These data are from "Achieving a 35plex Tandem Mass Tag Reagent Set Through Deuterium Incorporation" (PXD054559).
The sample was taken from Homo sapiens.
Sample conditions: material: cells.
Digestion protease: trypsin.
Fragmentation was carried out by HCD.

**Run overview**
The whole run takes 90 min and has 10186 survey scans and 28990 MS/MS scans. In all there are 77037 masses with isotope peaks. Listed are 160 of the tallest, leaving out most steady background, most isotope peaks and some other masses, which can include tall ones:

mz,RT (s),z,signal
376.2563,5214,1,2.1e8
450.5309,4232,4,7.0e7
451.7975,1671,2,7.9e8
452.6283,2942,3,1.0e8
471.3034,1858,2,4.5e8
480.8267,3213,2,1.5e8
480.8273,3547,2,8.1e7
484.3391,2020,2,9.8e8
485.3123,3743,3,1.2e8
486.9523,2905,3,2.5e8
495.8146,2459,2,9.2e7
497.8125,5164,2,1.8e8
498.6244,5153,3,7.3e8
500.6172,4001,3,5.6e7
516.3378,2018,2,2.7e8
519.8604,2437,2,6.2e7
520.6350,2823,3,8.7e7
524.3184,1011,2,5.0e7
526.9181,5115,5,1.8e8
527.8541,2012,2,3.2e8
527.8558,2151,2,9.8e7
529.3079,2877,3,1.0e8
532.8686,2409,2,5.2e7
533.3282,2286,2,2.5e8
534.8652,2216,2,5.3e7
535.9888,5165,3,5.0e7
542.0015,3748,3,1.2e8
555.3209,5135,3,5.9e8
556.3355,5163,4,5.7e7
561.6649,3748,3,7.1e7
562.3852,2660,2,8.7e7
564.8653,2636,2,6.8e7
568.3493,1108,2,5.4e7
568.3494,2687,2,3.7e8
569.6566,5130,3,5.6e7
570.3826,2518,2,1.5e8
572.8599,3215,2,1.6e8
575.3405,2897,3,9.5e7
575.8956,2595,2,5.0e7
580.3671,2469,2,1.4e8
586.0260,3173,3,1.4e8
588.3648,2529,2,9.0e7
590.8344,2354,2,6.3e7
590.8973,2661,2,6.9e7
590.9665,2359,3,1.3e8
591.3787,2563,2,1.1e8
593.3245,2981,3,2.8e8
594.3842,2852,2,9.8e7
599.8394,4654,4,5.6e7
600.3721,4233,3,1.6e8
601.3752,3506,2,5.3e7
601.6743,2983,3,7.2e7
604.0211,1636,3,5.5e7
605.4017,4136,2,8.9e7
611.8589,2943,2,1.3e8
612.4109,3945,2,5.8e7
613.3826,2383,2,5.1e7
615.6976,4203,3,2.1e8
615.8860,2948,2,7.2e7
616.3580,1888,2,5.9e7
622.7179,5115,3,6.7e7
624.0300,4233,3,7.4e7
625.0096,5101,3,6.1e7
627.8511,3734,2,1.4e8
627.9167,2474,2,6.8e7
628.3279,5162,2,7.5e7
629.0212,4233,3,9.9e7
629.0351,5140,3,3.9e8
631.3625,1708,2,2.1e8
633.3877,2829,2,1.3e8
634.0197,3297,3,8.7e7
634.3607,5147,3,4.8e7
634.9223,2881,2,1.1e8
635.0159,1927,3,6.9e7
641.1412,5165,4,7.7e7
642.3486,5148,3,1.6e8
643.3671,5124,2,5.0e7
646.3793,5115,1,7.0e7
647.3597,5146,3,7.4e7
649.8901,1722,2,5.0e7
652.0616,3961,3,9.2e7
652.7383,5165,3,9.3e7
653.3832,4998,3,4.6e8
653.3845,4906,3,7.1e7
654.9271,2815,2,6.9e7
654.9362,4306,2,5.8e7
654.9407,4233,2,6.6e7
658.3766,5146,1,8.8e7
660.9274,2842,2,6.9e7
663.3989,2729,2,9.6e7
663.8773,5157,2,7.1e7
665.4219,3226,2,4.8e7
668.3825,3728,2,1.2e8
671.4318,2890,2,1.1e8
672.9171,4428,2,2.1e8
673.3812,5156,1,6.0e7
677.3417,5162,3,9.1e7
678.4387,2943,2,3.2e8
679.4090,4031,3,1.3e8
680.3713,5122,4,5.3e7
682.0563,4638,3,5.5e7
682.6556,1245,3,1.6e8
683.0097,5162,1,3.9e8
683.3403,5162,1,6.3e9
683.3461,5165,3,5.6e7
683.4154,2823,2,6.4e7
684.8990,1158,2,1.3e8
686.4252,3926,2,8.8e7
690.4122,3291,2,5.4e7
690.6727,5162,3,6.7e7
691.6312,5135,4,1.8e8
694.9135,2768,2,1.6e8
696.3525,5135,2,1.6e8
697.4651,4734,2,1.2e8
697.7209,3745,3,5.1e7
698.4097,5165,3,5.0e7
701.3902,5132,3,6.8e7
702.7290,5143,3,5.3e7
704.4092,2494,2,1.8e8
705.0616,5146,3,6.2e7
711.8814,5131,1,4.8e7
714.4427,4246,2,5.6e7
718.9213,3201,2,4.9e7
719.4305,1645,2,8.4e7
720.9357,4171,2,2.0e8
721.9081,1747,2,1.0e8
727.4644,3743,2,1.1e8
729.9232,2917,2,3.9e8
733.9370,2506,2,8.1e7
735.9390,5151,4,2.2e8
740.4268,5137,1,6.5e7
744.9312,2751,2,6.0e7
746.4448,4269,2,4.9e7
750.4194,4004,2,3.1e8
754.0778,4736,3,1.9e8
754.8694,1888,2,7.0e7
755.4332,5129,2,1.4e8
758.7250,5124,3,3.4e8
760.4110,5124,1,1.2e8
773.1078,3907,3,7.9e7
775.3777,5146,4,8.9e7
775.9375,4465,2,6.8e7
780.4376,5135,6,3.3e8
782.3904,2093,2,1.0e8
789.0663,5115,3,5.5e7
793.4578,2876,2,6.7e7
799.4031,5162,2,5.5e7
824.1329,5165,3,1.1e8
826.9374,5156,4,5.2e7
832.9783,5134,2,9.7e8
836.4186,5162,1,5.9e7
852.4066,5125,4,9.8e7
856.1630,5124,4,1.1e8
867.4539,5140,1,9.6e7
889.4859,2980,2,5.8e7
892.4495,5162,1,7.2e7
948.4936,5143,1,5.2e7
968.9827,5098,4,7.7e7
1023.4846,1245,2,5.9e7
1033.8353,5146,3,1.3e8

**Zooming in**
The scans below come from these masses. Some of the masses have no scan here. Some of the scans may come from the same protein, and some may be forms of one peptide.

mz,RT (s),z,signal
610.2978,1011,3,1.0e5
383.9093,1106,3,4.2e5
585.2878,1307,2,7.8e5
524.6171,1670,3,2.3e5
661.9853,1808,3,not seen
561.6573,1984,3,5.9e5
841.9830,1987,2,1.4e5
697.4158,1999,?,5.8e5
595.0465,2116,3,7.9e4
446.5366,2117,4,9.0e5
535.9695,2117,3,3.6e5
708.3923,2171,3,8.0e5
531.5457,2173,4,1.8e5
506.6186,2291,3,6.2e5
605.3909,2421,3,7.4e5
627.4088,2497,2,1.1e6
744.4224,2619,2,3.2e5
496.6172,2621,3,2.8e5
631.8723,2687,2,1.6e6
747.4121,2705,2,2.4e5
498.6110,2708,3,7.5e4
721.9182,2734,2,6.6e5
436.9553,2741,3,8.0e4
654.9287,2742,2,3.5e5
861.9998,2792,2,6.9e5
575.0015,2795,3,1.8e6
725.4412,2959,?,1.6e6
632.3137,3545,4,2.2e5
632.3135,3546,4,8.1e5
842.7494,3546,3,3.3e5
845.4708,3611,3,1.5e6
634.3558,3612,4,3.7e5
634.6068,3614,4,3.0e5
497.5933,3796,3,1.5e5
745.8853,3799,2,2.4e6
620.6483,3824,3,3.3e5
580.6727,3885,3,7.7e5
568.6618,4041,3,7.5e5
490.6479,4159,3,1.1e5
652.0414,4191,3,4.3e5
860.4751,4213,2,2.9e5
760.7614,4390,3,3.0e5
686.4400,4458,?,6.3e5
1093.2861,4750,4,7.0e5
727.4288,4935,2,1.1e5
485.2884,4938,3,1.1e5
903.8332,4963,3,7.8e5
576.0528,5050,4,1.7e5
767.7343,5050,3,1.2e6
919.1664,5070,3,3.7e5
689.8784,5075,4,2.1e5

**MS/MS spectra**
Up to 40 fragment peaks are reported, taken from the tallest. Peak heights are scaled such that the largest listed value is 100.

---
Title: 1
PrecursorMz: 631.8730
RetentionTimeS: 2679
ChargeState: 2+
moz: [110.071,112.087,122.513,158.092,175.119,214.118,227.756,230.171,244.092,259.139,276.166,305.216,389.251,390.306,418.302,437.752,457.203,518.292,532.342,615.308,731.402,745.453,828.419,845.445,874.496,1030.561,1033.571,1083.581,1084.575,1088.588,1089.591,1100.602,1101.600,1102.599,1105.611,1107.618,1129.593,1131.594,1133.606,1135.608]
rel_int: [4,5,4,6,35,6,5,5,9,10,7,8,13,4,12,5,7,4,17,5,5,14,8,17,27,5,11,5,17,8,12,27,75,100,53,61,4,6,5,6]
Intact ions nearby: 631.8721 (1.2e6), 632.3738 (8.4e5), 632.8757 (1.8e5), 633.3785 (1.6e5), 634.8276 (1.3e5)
Ions assigned: {"112.087": "Imm-R-17", "158.092": "y1-17", "175.119": "y1", "259.139": "y2-17", "276.166": "y2", "305.216": "tag ion", "389.251": "y3", "390.306": "a1", "418.302": "b1", "457.203": "int. NVNE", "518.292": "y4", "532.342": "b2", "615.308": "y5-17", "731.402": "y6", "745.453": "b4", "828.419": "y7-17", "845.445": "y7", "874.496": "b5"}
Match: [TMTpro]-INVNEITR
Est. probability: 99%
Runners-up: none in contention

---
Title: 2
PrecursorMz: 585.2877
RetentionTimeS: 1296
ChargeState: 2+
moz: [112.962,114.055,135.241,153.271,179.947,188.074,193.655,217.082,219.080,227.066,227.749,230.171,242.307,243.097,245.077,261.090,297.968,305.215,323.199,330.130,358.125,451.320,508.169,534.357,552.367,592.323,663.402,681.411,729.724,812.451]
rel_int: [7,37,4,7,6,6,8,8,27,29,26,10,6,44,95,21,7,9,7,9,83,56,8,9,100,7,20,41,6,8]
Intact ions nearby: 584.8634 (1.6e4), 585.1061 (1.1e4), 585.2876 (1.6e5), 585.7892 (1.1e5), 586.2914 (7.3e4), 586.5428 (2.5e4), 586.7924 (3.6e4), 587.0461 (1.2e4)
Ions assigned: {"114.055": "b1", "217.082": "int. ED-28", "227.066": "int. ED-18", "243.097": "b2", "245.077": "int. ED", "261.090": "int. ME", "305.215": "tag ion", "330.130": "a3", "358.125": "b3", "451.320": "y1", "534.357": "y2-18", "552.367": "y2", "663.402": "y3-18", "681.411": "y3", "812.451": "y4"}
Match: [Acetyl]-AEDMETK[TMTpro]
Est. probability: 99%
Runners-up: none in contention

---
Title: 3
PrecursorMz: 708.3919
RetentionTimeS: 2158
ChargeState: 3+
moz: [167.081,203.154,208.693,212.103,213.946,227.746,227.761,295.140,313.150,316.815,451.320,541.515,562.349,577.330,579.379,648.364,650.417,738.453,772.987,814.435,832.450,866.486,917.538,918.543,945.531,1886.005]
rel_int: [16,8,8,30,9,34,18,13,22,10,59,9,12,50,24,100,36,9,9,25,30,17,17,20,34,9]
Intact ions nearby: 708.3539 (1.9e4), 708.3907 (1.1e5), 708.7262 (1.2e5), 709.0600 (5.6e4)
Ions assigned: {"212.103": "int. PN", "295.140": "int. PNT-18", "313.150": "int. PNT", "451.320": "y1", "562.349": "y2-17", "577.330": "b3", "579.379": "y2", "648.364": "b4", "650.417": "y3", "814.435": "b6-18", "832.450": "b6", "866.486": "y5", "917.538": "a7", "918.543": "a7 M+1", "945.531": "b7"}
Match: [TMTpro]-GSQAPSLPNTSEAQK[TMTpro]
Est. probability: 99%
Runners-up: none in contention

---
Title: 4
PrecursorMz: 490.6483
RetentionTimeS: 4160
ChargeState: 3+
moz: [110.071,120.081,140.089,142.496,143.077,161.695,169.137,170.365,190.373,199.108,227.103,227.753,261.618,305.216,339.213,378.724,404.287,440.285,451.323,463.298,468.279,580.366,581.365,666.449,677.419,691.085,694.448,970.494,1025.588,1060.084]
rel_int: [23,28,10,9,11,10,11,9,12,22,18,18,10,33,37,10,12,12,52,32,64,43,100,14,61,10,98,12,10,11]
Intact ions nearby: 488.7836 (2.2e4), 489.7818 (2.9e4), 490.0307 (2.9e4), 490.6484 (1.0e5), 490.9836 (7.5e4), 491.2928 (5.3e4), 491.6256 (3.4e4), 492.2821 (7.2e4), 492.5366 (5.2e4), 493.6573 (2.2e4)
Ions assigned: {"199.108": "int. PE-28", "227.103": "int. PE", "305.216": "tag ion", "339.213": "y3(2+)", "440.285": "a1", "451.323": "y1", "468.279": "b1", "580.366": "y2", "581.365": "b2", "666.449": "a3", "677.419": "y3", "694.448": "b3"}
Match: [TMTpro]-YLLVPEK[TMTpro]
Est. probability: 98%
Runners-up: none in contention

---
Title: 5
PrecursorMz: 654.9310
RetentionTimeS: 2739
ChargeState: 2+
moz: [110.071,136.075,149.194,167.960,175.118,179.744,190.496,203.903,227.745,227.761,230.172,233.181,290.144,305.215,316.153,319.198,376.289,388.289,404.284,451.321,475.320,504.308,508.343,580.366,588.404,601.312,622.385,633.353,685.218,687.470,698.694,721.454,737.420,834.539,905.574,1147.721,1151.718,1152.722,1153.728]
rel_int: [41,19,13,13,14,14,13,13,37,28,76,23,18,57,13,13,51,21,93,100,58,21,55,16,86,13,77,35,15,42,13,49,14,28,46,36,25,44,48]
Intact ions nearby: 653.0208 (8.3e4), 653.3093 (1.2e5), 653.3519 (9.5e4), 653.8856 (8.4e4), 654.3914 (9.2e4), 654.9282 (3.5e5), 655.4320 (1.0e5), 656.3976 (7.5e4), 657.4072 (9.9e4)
Ions assigned: {"305.215": "tag ion", "376.289": "a1", "404.284": "b1", "451.321": "y1", "475.320": "b2", "508.343": "y2", "588.404": "b3", "622.385": "y3", "687.470": "b4", "721.454": "y4", "834.539": "y5", "905.574": "y6"}
Match: [TMTpro]-VALVNGK[TMTpro]
Est. probability: 99%
Runners-up: none in contention

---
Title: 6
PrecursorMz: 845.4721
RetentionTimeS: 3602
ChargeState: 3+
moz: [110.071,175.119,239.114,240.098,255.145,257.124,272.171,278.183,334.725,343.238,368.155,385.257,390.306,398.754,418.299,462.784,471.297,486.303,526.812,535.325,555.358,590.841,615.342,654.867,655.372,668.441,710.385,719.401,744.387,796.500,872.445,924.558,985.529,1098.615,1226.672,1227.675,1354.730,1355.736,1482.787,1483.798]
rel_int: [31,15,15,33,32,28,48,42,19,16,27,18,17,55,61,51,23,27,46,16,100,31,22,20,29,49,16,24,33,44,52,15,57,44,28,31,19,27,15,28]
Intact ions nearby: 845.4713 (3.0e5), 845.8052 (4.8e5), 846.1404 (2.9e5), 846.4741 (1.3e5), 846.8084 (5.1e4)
Ions assigned: {"110.071": "Imm-H", "175.119": "y1", "255.145": "y2-17", "257.124": "int. QQ", "272.171": "y2", "278.183": "b2(2+)", "334.725": "b3(2+)", "385.257": "y3", "390.306": "a1", "398.754": "b4(2+)", "418.299": "b1", "462.784": "b5(2+)", "486.303": "y4", "526.812": "b6(2+)", "555.358": "b2", "590.841": "b7(2+)", "615.342": "y5", "654.867": "b8(2+)", "655.372": "b8(2+) M+1", "668.441": "b3", "710.385": "b9-17(2+)", "744.387": "y6", "796.500": "b4", "872.445": "y7", "924.558": "b5", "985.529": "y8", "1098.615": "y9", "1226.672": "y10", "1227.675": "y10 M+1", "1354.730": "y11", "1355.736": "y11 M+1", "1482.787": "y12"}
Match: [TMTpro]-IHLQQQQQQLLQEETLPR
Est. probability: 99%
Runners-up: none in contention

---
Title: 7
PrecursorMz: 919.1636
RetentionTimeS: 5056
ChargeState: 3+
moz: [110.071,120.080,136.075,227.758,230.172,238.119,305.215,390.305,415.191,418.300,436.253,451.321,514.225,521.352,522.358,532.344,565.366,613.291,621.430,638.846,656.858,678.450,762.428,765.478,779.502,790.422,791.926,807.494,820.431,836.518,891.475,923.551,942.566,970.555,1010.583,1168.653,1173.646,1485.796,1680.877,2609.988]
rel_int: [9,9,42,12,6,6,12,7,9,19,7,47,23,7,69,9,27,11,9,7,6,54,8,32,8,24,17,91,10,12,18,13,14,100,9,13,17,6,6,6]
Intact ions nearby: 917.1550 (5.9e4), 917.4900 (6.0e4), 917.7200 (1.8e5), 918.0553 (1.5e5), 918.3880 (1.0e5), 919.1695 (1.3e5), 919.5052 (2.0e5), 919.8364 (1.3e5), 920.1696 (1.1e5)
Ions assigned: {"120.080": "Imm-F", "136.075": "Imm-Y", "305.215": "tag ion", "390.305": "a1", "418.300": "b1", "451.321": "y1", "514.225": "int. PTGSGN", "522.358": "y2", "565.366": "b2", "621.430": "y3", "678.450": "b3", "765.478": "y5", "779.502": "a4", "807.494": "b4", "836.518": "y6", "923.551": "y7", "942.566": "a5", "970.555": "b5", "1010.583": "y8", "1168.653": "b7", "1173.646": "y9"}
Match: [TMTpro]-LFIEYPTGSGNVYSSASGVAK[TMTpro]
Est. probability: 99%
Runners-up: none in contention

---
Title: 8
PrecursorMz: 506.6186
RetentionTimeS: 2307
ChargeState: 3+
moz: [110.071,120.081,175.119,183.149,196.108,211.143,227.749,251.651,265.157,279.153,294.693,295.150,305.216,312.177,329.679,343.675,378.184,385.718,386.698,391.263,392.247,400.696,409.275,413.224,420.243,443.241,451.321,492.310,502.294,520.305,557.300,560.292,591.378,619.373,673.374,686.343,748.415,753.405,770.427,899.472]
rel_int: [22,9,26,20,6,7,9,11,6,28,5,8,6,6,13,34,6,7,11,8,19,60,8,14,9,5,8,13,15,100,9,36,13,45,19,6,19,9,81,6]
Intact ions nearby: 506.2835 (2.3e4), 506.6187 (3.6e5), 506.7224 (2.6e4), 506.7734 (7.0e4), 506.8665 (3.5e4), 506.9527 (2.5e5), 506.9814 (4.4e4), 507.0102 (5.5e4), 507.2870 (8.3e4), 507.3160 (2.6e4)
Ions assigned: {"110.071": "Imm-H", "120.081": "Imm-F", "175.119": "y1", "183.149": "int. PL-28", "211.143": "int. PL", "295.150": "y2-17", "305.216": "tag ion", "312.177": "y2", "385.718": "y6(2+)", "392.247": "b1", "413.224": "y3", "492.310": "a2", "502.294": "b2-18", "520.305": "b2", "560.292": "y4", "591.378": "a3", "619.373": "b3", "673.374": "y5", "748.415": "b4", "753.405": "y6-17", "770.427": "y6", "899.472": "y7"}
Match: [TMTpro]-SQVEPLFTHR
Est. probability: 99%
Runners-up: none in contention

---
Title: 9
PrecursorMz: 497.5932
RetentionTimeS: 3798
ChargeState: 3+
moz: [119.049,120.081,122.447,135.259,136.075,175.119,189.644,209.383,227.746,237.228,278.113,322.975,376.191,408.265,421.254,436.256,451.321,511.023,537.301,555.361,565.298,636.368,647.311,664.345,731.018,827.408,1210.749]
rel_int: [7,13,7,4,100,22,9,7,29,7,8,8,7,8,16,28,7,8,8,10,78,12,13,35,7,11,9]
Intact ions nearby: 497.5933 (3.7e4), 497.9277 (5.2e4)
Ions assigned: {"120.081": "Imm-F", "136.075": "Imm-Y", "175.119": "y1", "278.113": "int. YN", "408.265": "a1", "421.254": "y3", "436.256": "b1", "537.301": "a2", "565.298": "b2", "636.368": "a3", "647.311": "y5-17", "664.345": "y5", "827.408": "y6"}
Match: [TMTpro]-MEVYNEFVR
Est. probability: 99%
Runners-up: none in contention

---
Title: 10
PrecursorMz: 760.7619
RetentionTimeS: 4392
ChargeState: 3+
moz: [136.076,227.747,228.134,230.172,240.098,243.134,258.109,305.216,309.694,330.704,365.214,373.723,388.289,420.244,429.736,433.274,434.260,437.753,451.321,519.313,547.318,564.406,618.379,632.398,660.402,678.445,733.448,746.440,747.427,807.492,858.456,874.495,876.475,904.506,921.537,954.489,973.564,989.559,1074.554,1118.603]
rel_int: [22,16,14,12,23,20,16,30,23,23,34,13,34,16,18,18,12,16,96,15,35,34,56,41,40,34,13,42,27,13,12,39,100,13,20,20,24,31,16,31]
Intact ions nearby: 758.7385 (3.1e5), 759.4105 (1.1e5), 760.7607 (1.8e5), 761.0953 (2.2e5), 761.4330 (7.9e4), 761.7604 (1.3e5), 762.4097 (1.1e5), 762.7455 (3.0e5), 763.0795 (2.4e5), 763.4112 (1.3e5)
Ions assigned: {"228.134": "int. NL", "240.098": "int. EQ-18", "243.134": "int. EL", "258.109": "int. EQ", "305.216": "tag ion", "433.274": "b1", "451.321": "y1", "547.318": "b2", "564.406": "y2", "660.402": "b3", "678.445": "y3", "747.427": "b4", "807.492": "y4", "858.456": "b5-18", "876.475": "b5", "904.506": "y5-17", "921.537": "y5", "989.559": "b6", "1118.603": "b7"}
Match: [TMTpro]-QNLSELEQLNENLK[TMTpro]
Est. probability: 99%
Runners-up: none in contention

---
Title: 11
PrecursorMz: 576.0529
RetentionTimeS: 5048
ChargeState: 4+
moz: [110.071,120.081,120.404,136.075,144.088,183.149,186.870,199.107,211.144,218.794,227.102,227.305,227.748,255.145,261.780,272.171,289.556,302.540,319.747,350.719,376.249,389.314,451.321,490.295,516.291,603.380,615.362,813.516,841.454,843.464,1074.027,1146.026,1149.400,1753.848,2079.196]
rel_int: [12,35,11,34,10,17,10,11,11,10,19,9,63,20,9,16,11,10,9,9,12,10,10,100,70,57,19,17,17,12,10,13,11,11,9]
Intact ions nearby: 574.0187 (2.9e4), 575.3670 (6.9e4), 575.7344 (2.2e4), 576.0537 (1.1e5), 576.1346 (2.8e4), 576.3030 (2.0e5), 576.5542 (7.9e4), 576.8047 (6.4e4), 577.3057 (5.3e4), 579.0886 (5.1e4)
Ions assigned: {"120.081": "Imm-F", "183.149": "int. IP-28", "199.107": "int. PE-28", "211.144": "int. IP", "227.102": "int. PE", "255.145": "y2-17", "272.171": "y2", "376.249": "b1", "490.295": "b2", "516.291": "y4", "603.380": "b3", "615.362": "y5", "813.516": "b5", "841.454": "y7"}
Match: [TMTpro]-ANIPIMDTGENPEVPFPR
Est. probability: 90%
Runners-up: none in contention

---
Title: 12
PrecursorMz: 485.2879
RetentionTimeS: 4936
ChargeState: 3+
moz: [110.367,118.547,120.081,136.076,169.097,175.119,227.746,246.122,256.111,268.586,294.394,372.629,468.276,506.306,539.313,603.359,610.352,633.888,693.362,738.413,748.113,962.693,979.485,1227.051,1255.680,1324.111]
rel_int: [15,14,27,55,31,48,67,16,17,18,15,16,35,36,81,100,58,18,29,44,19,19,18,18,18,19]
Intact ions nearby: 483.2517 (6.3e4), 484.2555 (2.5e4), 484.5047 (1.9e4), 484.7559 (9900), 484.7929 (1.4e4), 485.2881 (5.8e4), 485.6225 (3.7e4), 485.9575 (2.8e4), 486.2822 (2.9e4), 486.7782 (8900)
Ions assigned: {"120.081": "Imm-F", "136.076": "Imm-Y", "169.097": "int. PA", "175.119": "y1", "468.276": "b1", "506.306": "y4", "539.313": "b2", "603.359": "y5", "610.352": "b3", "738.413": "b4"}
Match: [TMTpro]-YAAQLPALFR
Est. probability: 99%
Runners-up: none in contention

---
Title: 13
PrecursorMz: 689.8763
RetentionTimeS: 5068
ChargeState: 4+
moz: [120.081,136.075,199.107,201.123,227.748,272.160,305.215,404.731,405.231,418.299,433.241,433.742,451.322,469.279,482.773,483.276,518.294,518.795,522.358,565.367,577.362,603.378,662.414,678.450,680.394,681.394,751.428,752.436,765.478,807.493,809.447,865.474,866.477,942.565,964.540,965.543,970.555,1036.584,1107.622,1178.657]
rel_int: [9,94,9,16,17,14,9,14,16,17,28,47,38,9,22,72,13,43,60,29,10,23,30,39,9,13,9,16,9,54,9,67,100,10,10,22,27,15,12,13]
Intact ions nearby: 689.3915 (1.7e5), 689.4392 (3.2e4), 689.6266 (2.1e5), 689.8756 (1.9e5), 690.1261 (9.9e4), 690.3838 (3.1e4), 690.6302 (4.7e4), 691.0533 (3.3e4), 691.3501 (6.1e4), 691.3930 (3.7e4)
Ions assigned: {"120.081": "Imm-F", "136.075": "Imm-Y", "305.215": "tag ion", "418.299": "b1", "451.322": "y1", "522.358": "y2", "565.367": "b2", "678.450": "b3", "765.478": "y5", "807.493": "b4", "942.565": "a5", "970.555": "b5"}
Match: [TMTpro]-LFIEYPTGSGNVYSSASGVAK[TMTpro] with an M+1 precursor
Est. probability: 90%
Runners-up: none in contention

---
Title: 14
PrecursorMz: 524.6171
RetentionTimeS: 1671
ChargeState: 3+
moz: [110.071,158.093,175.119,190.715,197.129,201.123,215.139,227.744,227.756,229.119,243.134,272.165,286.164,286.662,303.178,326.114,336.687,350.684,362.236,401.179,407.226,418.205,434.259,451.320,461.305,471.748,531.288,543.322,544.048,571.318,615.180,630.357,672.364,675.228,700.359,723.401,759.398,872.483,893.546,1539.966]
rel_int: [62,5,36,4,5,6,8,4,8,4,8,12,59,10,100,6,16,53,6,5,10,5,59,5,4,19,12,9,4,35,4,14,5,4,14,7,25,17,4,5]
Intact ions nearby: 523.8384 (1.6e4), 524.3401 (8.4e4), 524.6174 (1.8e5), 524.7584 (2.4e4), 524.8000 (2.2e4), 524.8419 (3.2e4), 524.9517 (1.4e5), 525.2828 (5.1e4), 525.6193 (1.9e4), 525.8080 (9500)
Ions assigned: {"110.071": "Imm-H", "158.093": "y1-17", "175.119": "y1", "201.123": "int. EV-28", "215.139": "int. EI-28", "229.119": "int. EV", "243.134": "int. EI", "286.164": "b2(2+)", "303.178": "y2", "350.684": "b3(2+)", "401.179": "y3-17", "407.226": "b4(2+)", "418.205": "y3", "434.259": "b1", "471.748": "b5(2+)", "531.288": "y4", "543.322": "a2", "571.318": "b2", "630.357": "y5", "672.364": "a3", "700.359": "b3", "759.398": "y6", "872.483": "y7"}
Match: [TMTpro]-EHEIEVIDQR
Est. probability: 99%
Runners-up: none in contention

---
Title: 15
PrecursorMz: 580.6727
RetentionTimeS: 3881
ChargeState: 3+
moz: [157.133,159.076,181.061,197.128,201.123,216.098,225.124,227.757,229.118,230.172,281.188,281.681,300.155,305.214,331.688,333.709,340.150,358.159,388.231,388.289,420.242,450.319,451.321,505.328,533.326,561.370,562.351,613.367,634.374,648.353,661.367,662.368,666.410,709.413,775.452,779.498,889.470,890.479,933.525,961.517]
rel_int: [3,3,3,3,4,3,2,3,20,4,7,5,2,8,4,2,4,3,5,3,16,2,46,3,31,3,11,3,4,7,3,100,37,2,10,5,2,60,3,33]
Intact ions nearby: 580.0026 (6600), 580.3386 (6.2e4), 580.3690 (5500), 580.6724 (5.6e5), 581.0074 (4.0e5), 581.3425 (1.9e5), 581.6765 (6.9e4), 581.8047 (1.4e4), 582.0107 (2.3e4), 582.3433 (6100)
Ions assigned: {"201.123": "int. LS", "216.098": "int. SQ", "229.118": "int. ID", "281.681": "y2-17(2+)", "300.155": "int. IDA", "305.214": "tag ion", "333.709": "y3(2+)", "340.150": "int. EID-18", "358.159": "int. EID", "420.242": "b1", "451.321": "y1", "505.328": "a2", "533.326": "b2", "561.370": "y2-18", "562.351": "y2-17", "634.374": "a3", "662.368": "b3", "666.410": "y3", "775.452": "b4", "779.498": "y4", "890.479": "b5", "933.525": "a6", "961.517": "b6"}
Match: [TMTpro]-DIEIDALSQK[TMTpro]
Est. probability: 99%
Runners-up: none in contention

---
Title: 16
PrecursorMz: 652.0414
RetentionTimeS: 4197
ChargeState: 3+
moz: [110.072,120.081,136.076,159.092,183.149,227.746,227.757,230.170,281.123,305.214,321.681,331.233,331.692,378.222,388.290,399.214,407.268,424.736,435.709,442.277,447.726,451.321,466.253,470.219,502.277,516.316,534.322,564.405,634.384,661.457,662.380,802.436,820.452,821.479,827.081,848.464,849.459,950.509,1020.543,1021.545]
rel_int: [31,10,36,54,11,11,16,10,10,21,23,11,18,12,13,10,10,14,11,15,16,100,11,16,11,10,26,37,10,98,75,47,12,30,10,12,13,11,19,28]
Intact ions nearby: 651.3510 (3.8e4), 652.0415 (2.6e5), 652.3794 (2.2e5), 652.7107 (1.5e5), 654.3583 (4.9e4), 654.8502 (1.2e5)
Ions assigned: {"159.092": "Imm-W", "305.214": "tag ion", "331.233": "y3(2+)", "451.321": "y1", "516.316": "b2-18", "534.322": "b2", "564.405": "y2", "634.384": "a3", "661.457": "y3", "662.380": "b3", "848.464": "b4", "1020.543": "b6"}
Match: [TMTpro]-TQQWTAIC[Carbamidomethyl]PLK[TMTpro]
Est. probability: 99%
Runners-up: none in contention

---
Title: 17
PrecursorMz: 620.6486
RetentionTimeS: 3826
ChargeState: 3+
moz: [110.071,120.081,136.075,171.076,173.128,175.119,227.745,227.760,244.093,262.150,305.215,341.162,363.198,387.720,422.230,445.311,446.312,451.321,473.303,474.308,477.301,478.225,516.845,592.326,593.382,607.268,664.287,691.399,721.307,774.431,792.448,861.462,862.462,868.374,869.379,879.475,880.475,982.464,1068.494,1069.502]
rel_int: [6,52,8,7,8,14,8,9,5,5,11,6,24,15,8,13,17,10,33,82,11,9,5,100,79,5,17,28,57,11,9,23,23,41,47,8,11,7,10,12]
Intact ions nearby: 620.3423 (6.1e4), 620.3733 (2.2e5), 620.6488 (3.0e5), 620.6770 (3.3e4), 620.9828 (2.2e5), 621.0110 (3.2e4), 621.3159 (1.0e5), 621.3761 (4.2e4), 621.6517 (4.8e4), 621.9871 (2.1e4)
Ions assigned: {"120.081": "Imm-F", "175.119": "y1", "244.093": "int. GGE", "262.150": "y2", "305.215": "tag ion", "363.198": "y3", "477.301": "b2", "478.225": "y4", "592.326": "b3", "607.268": "y5", "664.287": "y6", "691.399": "b4", "721.307": "y7", "774.431": "b5-18", "792.448": "b5", "861.462": "b6-18", "862.462": "b6-18 M+1", "868.374": "y8", "879.475": "b6", "1068.494": "y10", "1069.502": "y10 M+1"}
Match: [TMTpro]-TADVTSLFGGEDTSR
Est. probability: 99%
Runners-up: none in contention

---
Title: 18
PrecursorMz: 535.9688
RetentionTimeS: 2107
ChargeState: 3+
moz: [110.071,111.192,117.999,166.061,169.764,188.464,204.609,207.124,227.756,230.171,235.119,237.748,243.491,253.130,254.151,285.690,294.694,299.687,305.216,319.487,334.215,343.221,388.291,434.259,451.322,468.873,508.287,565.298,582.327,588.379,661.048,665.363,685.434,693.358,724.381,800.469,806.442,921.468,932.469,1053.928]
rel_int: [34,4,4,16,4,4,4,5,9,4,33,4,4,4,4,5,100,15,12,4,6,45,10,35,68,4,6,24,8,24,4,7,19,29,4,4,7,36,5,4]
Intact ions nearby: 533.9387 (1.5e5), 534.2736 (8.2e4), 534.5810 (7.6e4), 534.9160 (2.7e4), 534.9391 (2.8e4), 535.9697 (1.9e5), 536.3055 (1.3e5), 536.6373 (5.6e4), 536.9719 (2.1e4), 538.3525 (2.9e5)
Ions assigned: {"110.071": "Imm-H", "207.124": "int. PH-28", "235.119": "int. PH", "294.694": "y2(2+)", "305.216": "tag ion", "343.221": "y3(2+)", "434.259": "b1", "451.322": "y1", "565.298": "b2", "588.379": "y2", "665.363": "a3", "685.434": "y3", "693.358": "b3", "806.442": "b4", "921.468": "b5"}
Match: [TMTpro]-EMQLDPHK[TMTpro]
Est. probability: 99%
Runners-up: none in contention

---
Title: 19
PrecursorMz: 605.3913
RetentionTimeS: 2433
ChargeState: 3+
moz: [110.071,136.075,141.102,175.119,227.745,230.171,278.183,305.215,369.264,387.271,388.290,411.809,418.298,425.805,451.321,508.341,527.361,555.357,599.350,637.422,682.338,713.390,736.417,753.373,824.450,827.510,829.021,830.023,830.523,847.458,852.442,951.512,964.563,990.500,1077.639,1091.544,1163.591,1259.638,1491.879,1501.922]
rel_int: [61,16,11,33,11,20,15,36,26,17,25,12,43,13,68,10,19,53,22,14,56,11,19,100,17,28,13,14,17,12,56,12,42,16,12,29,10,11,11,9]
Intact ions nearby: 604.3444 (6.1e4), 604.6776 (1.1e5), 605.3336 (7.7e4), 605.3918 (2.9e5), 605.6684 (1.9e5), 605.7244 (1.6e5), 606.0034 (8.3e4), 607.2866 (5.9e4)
Ions assigned: {"305.215": "tag ion", "369.264": "b1(2+)", "425.805": "b2(2+)", "451.321": "y1", "637.422": "y3", "964.563": "y6"}
Match: [TMTpro]-K[TMTpro]IPTESVK[TMTpro]
Est. probability: 95%
Runners-up: none in contention

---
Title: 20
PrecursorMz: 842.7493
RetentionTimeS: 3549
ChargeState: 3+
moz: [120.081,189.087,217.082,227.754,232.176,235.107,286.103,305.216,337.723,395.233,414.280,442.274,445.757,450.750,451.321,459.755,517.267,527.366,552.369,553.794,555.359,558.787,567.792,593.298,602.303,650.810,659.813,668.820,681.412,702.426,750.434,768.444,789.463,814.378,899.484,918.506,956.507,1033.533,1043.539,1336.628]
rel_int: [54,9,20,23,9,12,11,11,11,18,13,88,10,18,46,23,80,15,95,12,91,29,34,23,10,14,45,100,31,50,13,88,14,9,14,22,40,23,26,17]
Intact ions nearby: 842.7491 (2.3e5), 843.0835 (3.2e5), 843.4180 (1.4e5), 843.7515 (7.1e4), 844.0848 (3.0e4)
Ions assigned: {"120.081": "Imm-F", "189.087": "int. TS", "217.082": "int. SE", "235.107": "int. FS", "305.216": "tag ion", "395.233": "b4(2+)", "414.280": "a1", "442.274": "b1", "450.750": "b5-18(2+)", "451.321": "y1", "459.755": "b5(2+)", "517.267": "b6(2+)", "527.366": "a2", "552.369": "y2", "555.359": "b2", "558.787": "b7-18(2+)", "567.792": "b7(2+)", "602.303": "b8-18(2+)", "659.813": "b9-18(2+)", "668.820": "b9(2+)", "681.412": "y3", "702.426": "b3", "750.434": "y4-18", "768.444": "y4", "789.463": "b4", "814.378": "b12(2+)", "899.484": "y5", "918.506": "b5", "956.507": "y6", "1033.533": "b6", "1043.539": "y7", "1336.628": "b9"}
Match: [TMTpro]-HIFSEDTSDFSGMSETK[TMTpro]
Est. probability: 99%
Runners-up: none in contention

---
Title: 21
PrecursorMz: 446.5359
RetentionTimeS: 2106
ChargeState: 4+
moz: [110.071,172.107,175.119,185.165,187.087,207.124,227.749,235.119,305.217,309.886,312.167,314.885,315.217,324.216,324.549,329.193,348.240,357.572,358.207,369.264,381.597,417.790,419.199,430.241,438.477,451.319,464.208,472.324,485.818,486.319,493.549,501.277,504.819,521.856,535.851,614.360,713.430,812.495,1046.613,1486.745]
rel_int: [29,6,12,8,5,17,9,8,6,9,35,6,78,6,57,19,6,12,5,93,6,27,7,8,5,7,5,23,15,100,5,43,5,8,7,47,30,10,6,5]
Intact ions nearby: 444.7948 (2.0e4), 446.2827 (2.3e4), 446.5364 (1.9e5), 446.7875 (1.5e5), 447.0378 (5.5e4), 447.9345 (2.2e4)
Ions assigned: {"110.071": "Imm-H", "175.119": "y1", "207.124": "int. PH-28", "235.119": "int. PH", "305.217": "tag ion", "312.167": "y3-17", "324.549": "b3(3+)", "329.193": "y3", "357.572": "b4(3+)", "369.264": "b1(2+)", "417.790": "b2(2+)", "430.241": "y4", "486.319": "b3(2+)", "501.277": "y5", "535.851": "b4(2+)", "614.360": "y6", "713.430": "y7", "812.495": "y8", "1046.613": "y10"}
Match: [TMTpro]-K[TMTpro]PHVVIATPGR
Est. probability: 99%
Runners-up: none in contention

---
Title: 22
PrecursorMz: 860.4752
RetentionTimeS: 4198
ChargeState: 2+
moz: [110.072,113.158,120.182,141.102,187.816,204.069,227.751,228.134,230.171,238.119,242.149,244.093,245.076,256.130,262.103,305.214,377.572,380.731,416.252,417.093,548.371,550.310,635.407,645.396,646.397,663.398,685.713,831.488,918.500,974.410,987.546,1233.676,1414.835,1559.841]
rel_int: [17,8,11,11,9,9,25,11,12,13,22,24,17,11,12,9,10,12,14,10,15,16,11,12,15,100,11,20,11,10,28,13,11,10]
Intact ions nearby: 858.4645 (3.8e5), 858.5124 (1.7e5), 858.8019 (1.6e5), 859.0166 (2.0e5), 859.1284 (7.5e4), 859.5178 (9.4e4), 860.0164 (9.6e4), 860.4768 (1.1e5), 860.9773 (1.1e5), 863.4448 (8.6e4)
Ions assigned: {"228.134": "int. VQ", "238.119": "int. PAS-18", "242.149": "int. QL", "244.093": "y2-18", "245.076": "y2-17", "256.130": "int. PAS", "262.103": "y2", "305.214": "tag ion", "550.310": "b3", "635.407": "a4", "645.396": "b4-18", "663.398": "b4", "831.488": "b6", "987.546": "b8-18"}
Match: [TMTpro]-TGSLPASSVQLLQD
Est. probability: 90%
Runners-up: none in contention

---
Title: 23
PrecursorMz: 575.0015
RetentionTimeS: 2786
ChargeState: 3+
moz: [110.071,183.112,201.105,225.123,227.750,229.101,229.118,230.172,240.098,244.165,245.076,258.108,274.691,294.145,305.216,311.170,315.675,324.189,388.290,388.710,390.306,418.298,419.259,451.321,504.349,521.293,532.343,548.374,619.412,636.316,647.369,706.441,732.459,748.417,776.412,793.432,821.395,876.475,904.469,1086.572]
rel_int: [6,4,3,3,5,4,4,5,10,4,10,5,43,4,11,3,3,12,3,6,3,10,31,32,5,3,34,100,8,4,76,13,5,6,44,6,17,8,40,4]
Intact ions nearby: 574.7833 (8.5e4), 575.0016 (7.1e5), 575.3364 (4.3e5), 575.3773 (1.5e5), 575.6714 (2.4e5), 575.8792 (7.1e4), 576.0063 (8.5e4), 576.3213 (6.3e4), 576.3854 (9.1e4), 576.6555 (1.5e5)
Ions assigned: {"229.118": "int. LD", "240.098": "int. EQ-18", "245.076": "int. DE", "258.108": "int. EQ", "274.691": "y2(2+)", "305.216": "tag ion", "419.259": "b1", "451.321": "y1", "504.349": "a2", "532.343": "b2", "548.374": "y2", "619.412": "y3", "647.369": "b3", "706.441": "y4", "748.417": "a4", "776.412": "b4", "876.475": "a5", "904.469": "b5", "1086.572": "b7-18"}
Match: [TMTpro]-NLDEQLSAPK[TMTpro]
Est. probability: 99%
Runners-up: none in contention

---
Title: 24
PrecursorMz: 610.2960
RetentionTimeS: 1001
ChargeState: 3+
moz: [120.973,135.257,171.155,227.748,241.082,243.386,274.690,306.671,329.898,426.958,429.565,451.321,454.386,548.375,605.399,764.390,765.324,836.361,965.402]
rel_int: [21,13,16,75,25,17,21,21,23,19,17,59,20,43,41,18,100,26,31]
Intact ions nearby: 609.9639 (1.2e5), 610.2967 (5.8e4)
Ions assigned: {"274.690": "y2(2+)", "451.321": "y1", "548.375": "y2", "605.399": "y3", "765.324": "b4", "836.361": "b5", "965.402": "b6"}
Match: [TMTpro]-DDDDAEEEGPK[TMTpro] with an M+1 precursor
Est. probability: 99%
Runners-up: none in contention

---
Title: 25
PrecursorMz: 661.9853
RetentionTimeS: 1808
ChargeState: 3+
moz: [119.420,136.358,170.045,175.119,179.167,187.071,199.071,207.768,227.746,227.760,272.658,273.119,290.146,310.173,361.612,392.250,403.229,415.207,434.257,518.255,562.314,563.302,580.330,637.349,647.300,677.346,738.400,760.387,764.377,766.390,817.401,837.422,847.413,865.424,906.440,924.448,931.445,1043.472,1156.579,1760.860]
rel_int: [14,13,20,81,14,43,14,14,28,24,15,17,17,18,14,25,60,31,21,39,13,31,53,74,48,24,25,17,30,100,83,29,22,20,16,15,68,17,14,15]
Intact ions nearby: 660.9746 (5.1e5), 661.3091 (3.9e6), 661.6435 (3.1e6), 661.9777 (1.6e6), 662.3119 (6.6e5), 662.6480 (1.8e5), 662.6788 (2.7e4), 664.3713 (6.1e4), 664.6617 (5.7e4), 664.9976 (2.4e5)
Ions assigned: {"175.119": "y1", "187.071": "int. GE", "273.119": "y2-17", "290.146": "y2", "392.250": "b1", "403.229": "y3", "518.255": "y4", "562.314": "b3-18", "580.330": "b3", "637.349": "b4", "647.300": "y5", "738.400": "a5", "760.387": "y6", "766.390": "b5", "817.401": "y7", "837.422": "b6", "906.440": "b7-18", "924.448": "b7", "931.445": "y8", "1043.472": "y9-17"}
Match: [TMTpro]-SSTGEASENGLEDIDR
Est. probability: 99%
Runners-up: none in contention

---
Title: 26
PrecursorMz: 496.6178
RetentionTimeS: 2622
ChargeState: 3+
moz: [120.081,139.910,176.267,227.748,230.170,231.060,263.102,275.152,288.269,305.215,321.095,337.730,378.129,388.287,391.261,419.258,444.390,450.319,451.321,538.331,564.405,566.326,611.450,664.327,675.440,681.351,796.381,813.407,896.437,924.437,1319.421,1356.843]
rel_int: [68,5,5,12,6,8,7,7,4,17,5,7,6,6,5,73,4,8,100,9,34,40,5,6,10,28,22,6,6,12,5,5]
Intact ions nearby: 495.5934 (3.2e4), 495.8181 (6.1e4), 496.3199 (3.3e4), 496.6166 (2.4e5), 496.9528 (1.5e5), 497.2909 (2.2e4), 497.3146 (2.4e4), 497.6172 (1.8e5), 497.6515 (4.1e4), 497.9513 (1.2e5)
Ions assigned: {"120.081": "Imm-F", "231.060": "int. DD", "263.102": "int. FD", "305.215": "tag ion", "378.129": "int. FDD", "391.261": "a1", "419.258": "b1", "451.321": "y1", "538.331": "a2", "564.405": "y2", "566.326": "b2", "664.327": "b3-17", "675.440": "y3-17", "681.351": "b3", "796.381": "b4", "924.437": "b5"}
Match: [TMTpro]-NFDDQLK[TMTpro]
Est. probability: 99%
Runners-up: none in contention

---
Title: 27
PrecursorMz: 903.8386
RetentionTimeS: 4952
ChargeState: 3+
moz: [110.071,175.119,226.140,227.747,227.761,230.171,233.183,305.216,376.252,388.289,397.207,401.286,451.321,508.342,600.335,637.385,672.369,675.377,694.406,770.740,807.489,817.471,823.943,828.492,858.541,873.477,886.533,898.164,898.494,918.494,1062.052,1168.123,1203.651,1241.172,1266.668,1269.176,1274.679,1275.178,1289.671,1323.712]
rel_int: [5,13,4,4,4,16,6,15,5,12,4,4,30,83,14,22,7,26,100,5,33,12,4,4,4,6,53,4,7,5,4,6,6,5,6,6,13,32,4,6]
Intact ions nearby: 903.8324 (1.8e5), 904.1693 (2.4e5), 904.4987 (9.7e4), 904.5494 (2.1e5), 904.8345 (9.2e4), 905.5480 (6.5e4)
Ions assigned: {"110.071": "Imm-H", "175.119": "y1", "305.216": "tag ion", "376.252": "b1", "401.286": "y3", "694.406": "b10(2+)", "828.492": "y8", "898.164": "precursor-17(3+)", "898.494": "precursor-17(3+) M+1"}
Match: [TMTpro]-AVLSAEQLRDEEVHAGLGELLR
Est. probability: 60%
Runners-up: none in contention

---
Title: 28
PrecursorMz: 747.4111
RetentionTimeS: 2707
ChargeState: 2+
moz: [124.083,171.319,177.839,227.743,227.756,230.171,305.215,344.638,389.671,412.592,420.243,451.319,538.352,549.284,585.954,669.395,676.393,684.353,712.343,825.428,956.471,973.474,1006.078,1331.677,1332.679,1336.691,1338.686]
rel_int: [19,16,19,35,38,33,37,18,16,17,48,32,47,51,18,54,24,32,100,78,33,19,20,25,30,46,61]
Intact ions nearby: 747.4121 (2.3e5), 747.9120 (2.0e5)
Ions assigned: {"305.215": "tag ion", "420.243": "b1", "451.319": "y1", "538.352": "y2", "549.284": "b2", "669.395": "y3", "684.353": "a3", "712.343": "b3", "825.428": "b4", "956.471": "b5"}
Match: [TMTpro]-DEYIMSK[TMTpro]
Est. probability: 99%
Runners-up: none in contention

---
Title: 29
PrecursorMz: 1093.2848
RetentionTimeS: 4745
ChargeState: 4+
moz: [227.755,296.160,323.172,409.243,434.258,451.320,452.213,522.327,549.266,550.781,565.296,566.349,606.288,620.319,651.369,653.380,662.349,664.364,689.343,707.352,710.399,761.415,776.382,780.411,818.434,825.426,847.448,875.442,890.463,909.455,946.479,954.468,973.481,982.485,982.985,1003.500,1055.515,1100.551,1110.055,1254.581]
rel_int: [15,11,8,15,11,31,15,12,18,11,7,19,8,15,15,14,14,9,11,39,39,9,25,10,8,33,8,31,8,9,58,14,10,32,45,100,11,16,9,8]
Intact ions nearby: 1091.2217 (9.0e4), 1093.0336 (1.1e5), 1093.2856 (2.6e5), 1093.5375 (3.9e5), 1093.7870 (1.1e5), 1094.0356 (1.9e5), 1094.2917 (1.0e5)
Ions assigned: {"296.160": "int. PPT", "323.172": "int. PPQ", "409.243": "int. PPTL", "434.258": "b1", "451.320": "y1", "452.213": "int. PPQE", "522.327": "int. PPTLL", "549.266": "int. PPPQE", "565.296": "int. PPQEL", "566.349": "y2", "620.319": "b3", "651.369": "int. PPTLLE", "653.380": "y3", "662.349": "int. PPPQEL", "664.364": "int. PPQELV", "689.343": "b4-18", "707.352": "b4", "710.399": "y4", "825.426": "y5", "847.448": "a6", "875.442": "b6", "946.479": "b7", "954.468": "y6", "973.481": "y15-18(2+)", "982.485": "y15(2+)", "982.985": "y15(2+) M+1", "1003.500": "b8", "1055.515": "y7", "1100.551": "b9", "1110.055": "y18(2+)"}
Match: [TMTpro]-EGESPAAGPPPQELVEEEPSAPPTLLEEETEDGSDK[TMTpro] with an M+1 precursor
Est. probability: 90%
Runners-up: none in contention

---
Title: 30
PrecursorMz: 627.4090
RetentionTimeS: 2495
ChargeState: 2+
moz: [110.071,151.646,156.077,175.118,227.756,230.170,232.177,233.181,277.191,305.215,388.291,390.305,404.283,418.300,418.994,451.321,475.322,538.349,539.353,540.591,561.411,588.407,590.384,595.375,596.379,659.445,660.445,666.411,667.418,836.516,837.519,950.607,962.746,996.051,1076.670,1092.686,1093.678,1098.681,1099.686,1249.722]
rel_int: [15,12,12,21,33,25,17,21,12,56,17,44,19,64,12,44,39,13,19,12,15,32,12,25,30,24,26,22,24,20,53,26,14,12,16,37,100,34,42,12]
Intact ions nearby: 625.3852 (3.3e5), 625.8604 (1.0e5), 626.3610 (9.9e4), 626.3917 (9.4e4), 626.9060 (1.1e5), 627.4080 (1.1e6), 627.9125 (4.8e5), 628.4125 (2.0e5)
Ions assigned: {"305.215": "tag ion", "390.305": "a1", "418.300": "b1", "451.321": "y1", "475.322": "b2", "538.349": "y2", "588.407": "b3", "595.375": "y3", "659.445": "b4", "666.411": "y4", "836.516": "y6"}
Match: [TMTpro]-IGIAGSK[TMTpro]
Est. probability: 90%
Runners-up: [TMTpro]-LGLAGSK[TMTpro] [10%]
Leucine and isoleucine cannot be told apart here.

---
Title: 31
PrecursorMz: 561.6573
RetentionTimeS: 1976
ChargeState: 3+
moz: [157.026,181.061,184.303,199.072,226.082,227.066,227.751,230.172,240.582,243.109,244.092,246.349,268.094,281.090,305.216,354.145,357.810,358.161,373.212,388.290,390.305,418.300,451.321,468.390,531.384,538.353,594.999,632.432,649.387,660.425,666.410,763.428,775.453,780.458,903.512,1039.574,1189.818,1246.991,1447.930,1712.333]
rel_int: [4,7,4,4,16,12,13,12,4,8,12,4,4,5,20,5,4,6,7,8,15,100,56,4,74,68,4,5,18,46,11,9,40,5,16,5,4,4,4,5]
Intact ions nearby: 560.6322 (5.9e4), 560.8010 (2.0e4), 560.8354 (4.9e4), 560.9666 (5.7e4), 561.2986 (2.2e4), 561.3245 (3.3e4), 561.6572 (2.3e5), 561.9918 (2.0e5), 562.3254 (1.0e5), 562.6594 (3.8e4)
Ions assigned: {"243.109": "int. QN", "244.092": "int. DQ", "305.216": "tag ion", "358.161": "int. IED", "390.305": "a1", "418.300": "b1", "451.321": "y1", "531.384": "b2", "538.353": "y2", "632.432": "a3", "649.387": "y3-17", "660.425": "b3", "666.410": "y3", "763.428": "y4-17", "775.453": "b4", "780.458": "y4", "903.512": "b5"}
Match: [TMTpro]-IIEDQNQSK[TMTpro]
Est. probability: 99%
Runners-up: none in contention

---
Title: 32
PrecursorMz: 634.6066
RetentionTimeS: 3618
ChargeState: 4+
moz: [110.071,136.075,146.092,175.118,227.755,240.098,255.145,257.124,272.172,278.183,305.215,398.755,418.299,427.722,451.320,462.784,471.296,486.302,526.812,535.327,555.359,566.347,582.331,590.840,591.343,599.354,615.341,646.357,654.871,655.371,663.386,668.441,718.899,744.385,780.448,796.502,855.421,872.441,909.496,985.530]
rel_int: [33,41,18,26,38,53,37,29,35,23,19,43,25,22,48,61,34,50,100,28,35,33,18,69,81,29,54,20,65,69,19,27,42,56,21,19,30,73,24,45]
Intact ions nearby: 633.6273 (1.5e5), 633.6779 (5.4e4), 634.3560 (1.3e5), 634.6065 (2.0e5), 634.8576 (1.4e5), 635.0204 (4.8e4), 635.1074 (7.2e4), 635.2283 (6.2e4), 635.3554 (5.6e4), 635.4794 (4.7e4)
Ions assigned: {"110.071": "Imm-H", "175.118": "y1", "255.145": "y2-17", "257.124": "int. QQ", "272.172": "y2", "278.183": "b2(2+)", "305.215": "tag ion", "398.755": "b4(2+)", "418.299": "b1", "427.722": "y7-18(2+)", "462.784": "b5(2+)", "486.302": "y4", "526.812": "b6(2+)", "555.359": "b2", "582.331": "b7-17(2+)", "590.840": "b7(2+)", "591.343": "b7(2+) M+1", "615.341": "y5", "646.357": "b8-17(2+)", "654.871": "b8(2+)", "655.371": "b8(2+) M+1", "668.441": "b3", "718.899": "b9(2+)", "744.385": "y6", "796.502": "b4", "855.421": "y7-17", "872.441": "y7", "985.530": "y8"}
Match: [TMTpro]-IHLQQQQQQLLQEETLPR with an M+1 precursor
Est. probability: 99%
Runners-up: none in contention

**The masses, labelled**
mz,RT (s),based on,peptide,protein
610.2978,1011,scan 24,[TMTpro]-DDDDAEEEGPK[TMTpro] with an M+1 precursor,TCF25
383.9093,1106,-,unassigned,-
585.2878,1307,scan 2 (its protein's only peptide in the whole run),[Acetyl]-AEDMETK[TMTpro],COX6B1 (rests on one peptide)
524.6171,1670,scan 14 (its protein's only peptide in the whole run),[TMTpro]-EHEIEVIDQR,YEATS2 (rests on one peptide)
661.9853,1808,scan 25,[TMTpro]-SSTGEASENGLEDIDR,TCF25
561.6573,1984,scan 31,[TMTpro]-IIEDQNQSK[TMTpro],TRIP11
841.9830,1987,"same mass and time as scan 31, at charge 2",[TMTpro]-IIEDQNQSK[TMTpro],TRIP11
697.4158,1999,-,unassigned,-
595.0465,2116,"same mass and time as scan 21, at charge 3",[TMTpro]-K[TMTpro]PHVVIATPGR,DDX49
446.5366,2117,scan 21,[TMTpro]-K[TMTpro]PHVVIATPGR,DDX49
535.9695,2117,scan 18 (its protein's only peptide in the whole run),[TMTpro]-EMQLDPHK[TMTpro],FBRSL1 (rests on one peptide)
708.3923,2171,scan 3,[TMTpro]-GSQAPSLPNTSEAQK[TMTpro],DDX10
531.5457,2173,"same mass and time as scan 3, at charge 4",[TMTpro]-GSQAPSLPNTSEAQK[TMTpro],DDX10
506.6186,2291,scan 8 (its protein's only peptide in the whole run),[TMTpro]-SQVEPLFTHR,WDR73 (rests on one peptide)
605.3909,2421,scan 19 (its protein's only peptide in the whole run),[TMTpro]-K[TMTpro]IPTESVK[TMTpro],TMTC3 (rests on one peptide)
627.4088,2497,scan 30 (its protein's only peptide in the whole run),[TMTpro]-IGIAGSK[TMTpro],NFAT5 (or a close relative) (rests on one peptide)
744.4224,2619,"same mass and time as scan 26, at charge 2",[TMTpro]-NFDDQLK[TMTpro],ARHGAP35
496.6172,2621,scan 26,[TMTpro]-NFDDQLK[TMTpro],ARHGAP35
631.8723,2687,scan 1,[TMTpro]-INVNEITR,DDX10
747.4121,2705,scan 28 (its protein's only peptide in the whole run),[TMTpro]-DEYIMSK[TMTpro],CHEK2 (rests on one peptide)
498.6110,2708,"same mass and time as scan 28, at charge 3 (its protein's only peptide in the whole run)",[TMTpro]-DEYIMSK[TMTpro],CHEK2 (rests on one peptide)
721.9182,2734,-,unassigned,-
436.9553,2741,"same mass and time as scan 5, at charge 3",[TMTpro]-VALVNGK[TMTpro],a variant or close relative of ZC3HAV1
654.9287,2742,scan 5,[TMTpro]-VALVNGK[TMTpro],a variant or close relative of ZC3HAV1
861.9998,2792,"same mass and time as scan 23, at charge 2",[TMTpro]-NLDEQLSAPK[TMTpro],CNOT1
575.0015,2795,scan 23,[TMTpro]-NLDEQLSAPK[TMTpro],CNOT1
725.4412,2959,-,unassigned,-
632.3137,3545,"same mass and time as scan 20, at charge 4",[TMTpro]-HIFSEDTSDFSGMSETK[TMTpro],SERPINB5
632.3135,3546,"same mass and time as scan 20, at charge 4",[TMTpro]-HIFSEDTSDFSGMSETK[TMTpro],SERPINB5
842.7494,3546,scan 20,[TMTpro]-HIFSEDTSDFSGMSETK[TMTpro],SERPINB5
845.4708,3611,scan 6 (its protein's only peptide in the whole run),[TMTpro]-IHLQQQQQQLLQEETLPR,LIMD1 (rests on one peptide)
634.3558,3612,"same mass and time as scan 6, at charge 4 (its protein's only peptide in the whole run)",[TMTpro]-IHLQQQQQQLLQEETLPR,LIMD1 (rests on one peptide)
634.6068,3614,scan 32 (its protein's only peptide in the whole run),[TMTpro]-IHLQQQQQQLLQEETLPR with an M+1 precursor,LIMD1 (rests on one peptide)
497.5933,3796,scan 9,[TMTpro]-MEVYNEFVR,DDX10
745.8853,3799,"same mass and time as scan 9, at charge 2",[TMTpro]-MEVYNEFVR,DDX10
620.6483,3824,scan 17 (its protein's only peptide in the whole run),[TMTpro]-TADVTSLFGGEDTSR,PIK3C2A (rests on one peptide)
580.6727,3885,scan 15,[TMTpro]-DIEIDALSQK[TMTpro],TRIP11
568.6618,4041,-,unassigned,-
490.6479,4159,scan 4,[TMTpro]-YLLVPEK[TMTpro],DDX49
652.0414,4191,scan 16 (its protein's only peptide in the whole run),[TMTpro]-TQQWTAIC[Carbamidomethyl]PLK[TMTpro],GAN (rests on one peptide)
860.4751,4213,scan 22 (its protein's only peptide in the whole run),[TMTpro]-TGSLPASSVQLLQD,ASAP3 (rests on one peptide)
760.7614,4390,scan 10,[TMTpro]-QNLSELEQLNENLK[TMTpro],TRIP11
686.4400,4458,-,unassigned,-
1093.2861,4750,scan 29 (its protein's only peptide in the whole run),[TMTpro]-EGESPAAGPPPQELVEEEPSAPPTLLEEETEDGSDK[TMTpro] with an M+1 precursor,PELP1 (rests on one peptide)
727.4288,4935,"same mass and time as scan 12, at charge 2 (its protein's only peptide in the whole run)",[TMTpro]-YAAQLPALFR,PELP1 (rests on one peptide)
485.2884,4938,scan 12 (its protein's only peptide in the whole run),[TMTpro]-YAAQLPALFR,PELP1 (rests on one peptide)
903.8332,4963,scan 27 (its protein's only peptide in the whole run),[TMTpro]-AVLSAEQLRDEEVHAGLGELLR (uncertain),"SERPINH1, if the peptide is right (rests on one peptide)"
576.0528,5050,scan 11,[TMTpro]-ANIPIMDTGENPEVPFPR,ATP6V0A1
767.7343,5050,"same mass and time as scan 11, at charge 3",[TMTpro]-ANIPIMDTGENPEVPFPR,ATP6V0A1
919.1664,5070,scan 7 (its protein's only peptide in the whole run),[TMTpro]-LFIEYPTGSGNVYSSASGVAK[TMTpro],IRF2BPL (rests on one peptide)
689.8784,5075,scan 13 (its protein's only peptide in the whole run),[TMTpro]-LFIEYPTGSGNVYSSASGVAK[TMTpro] with an M+1 precursor,IRF2BPL (rests on one peptide)

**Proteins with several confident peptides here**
- Scans 1, 3 and 9: 3 peptides of Probable ATP-dependent RNA helicase DDX10 (DDX10, Q13206). These scans cover residues 63-70, 355-363 and 601-615 of its 875 residues.
- Scans 4 and 21: 2 peptides of Probable ATP-dependent RNA helicase DDX49 (DDX49, Q9Y6V7). These scans cover residues 120-130 and 223-229 of its 483 residues.
- Scans 10, 15 and 31: 3 peptides of Thyroid receptor-interacting protein 11 (TRIP11, Q15643). These scans cover residues 656-669, 918-926 and 1170-1179 of its 1979 residues.
- Scans 12 and 29: 2 peptides of Proline-, glutamic acid- and leucine-rich protein 1 (PELP1, Q8IZL8). These scans cover residues 161-170 and 1040-1075 of its 1130 residues.
- Scans 24 and 25: 2 peptides of Ribosome quality control complex subunit TCF25 (TCF25, Q9BQ70). These scans cover residues 30-40 and 137-152 of its 676 residues.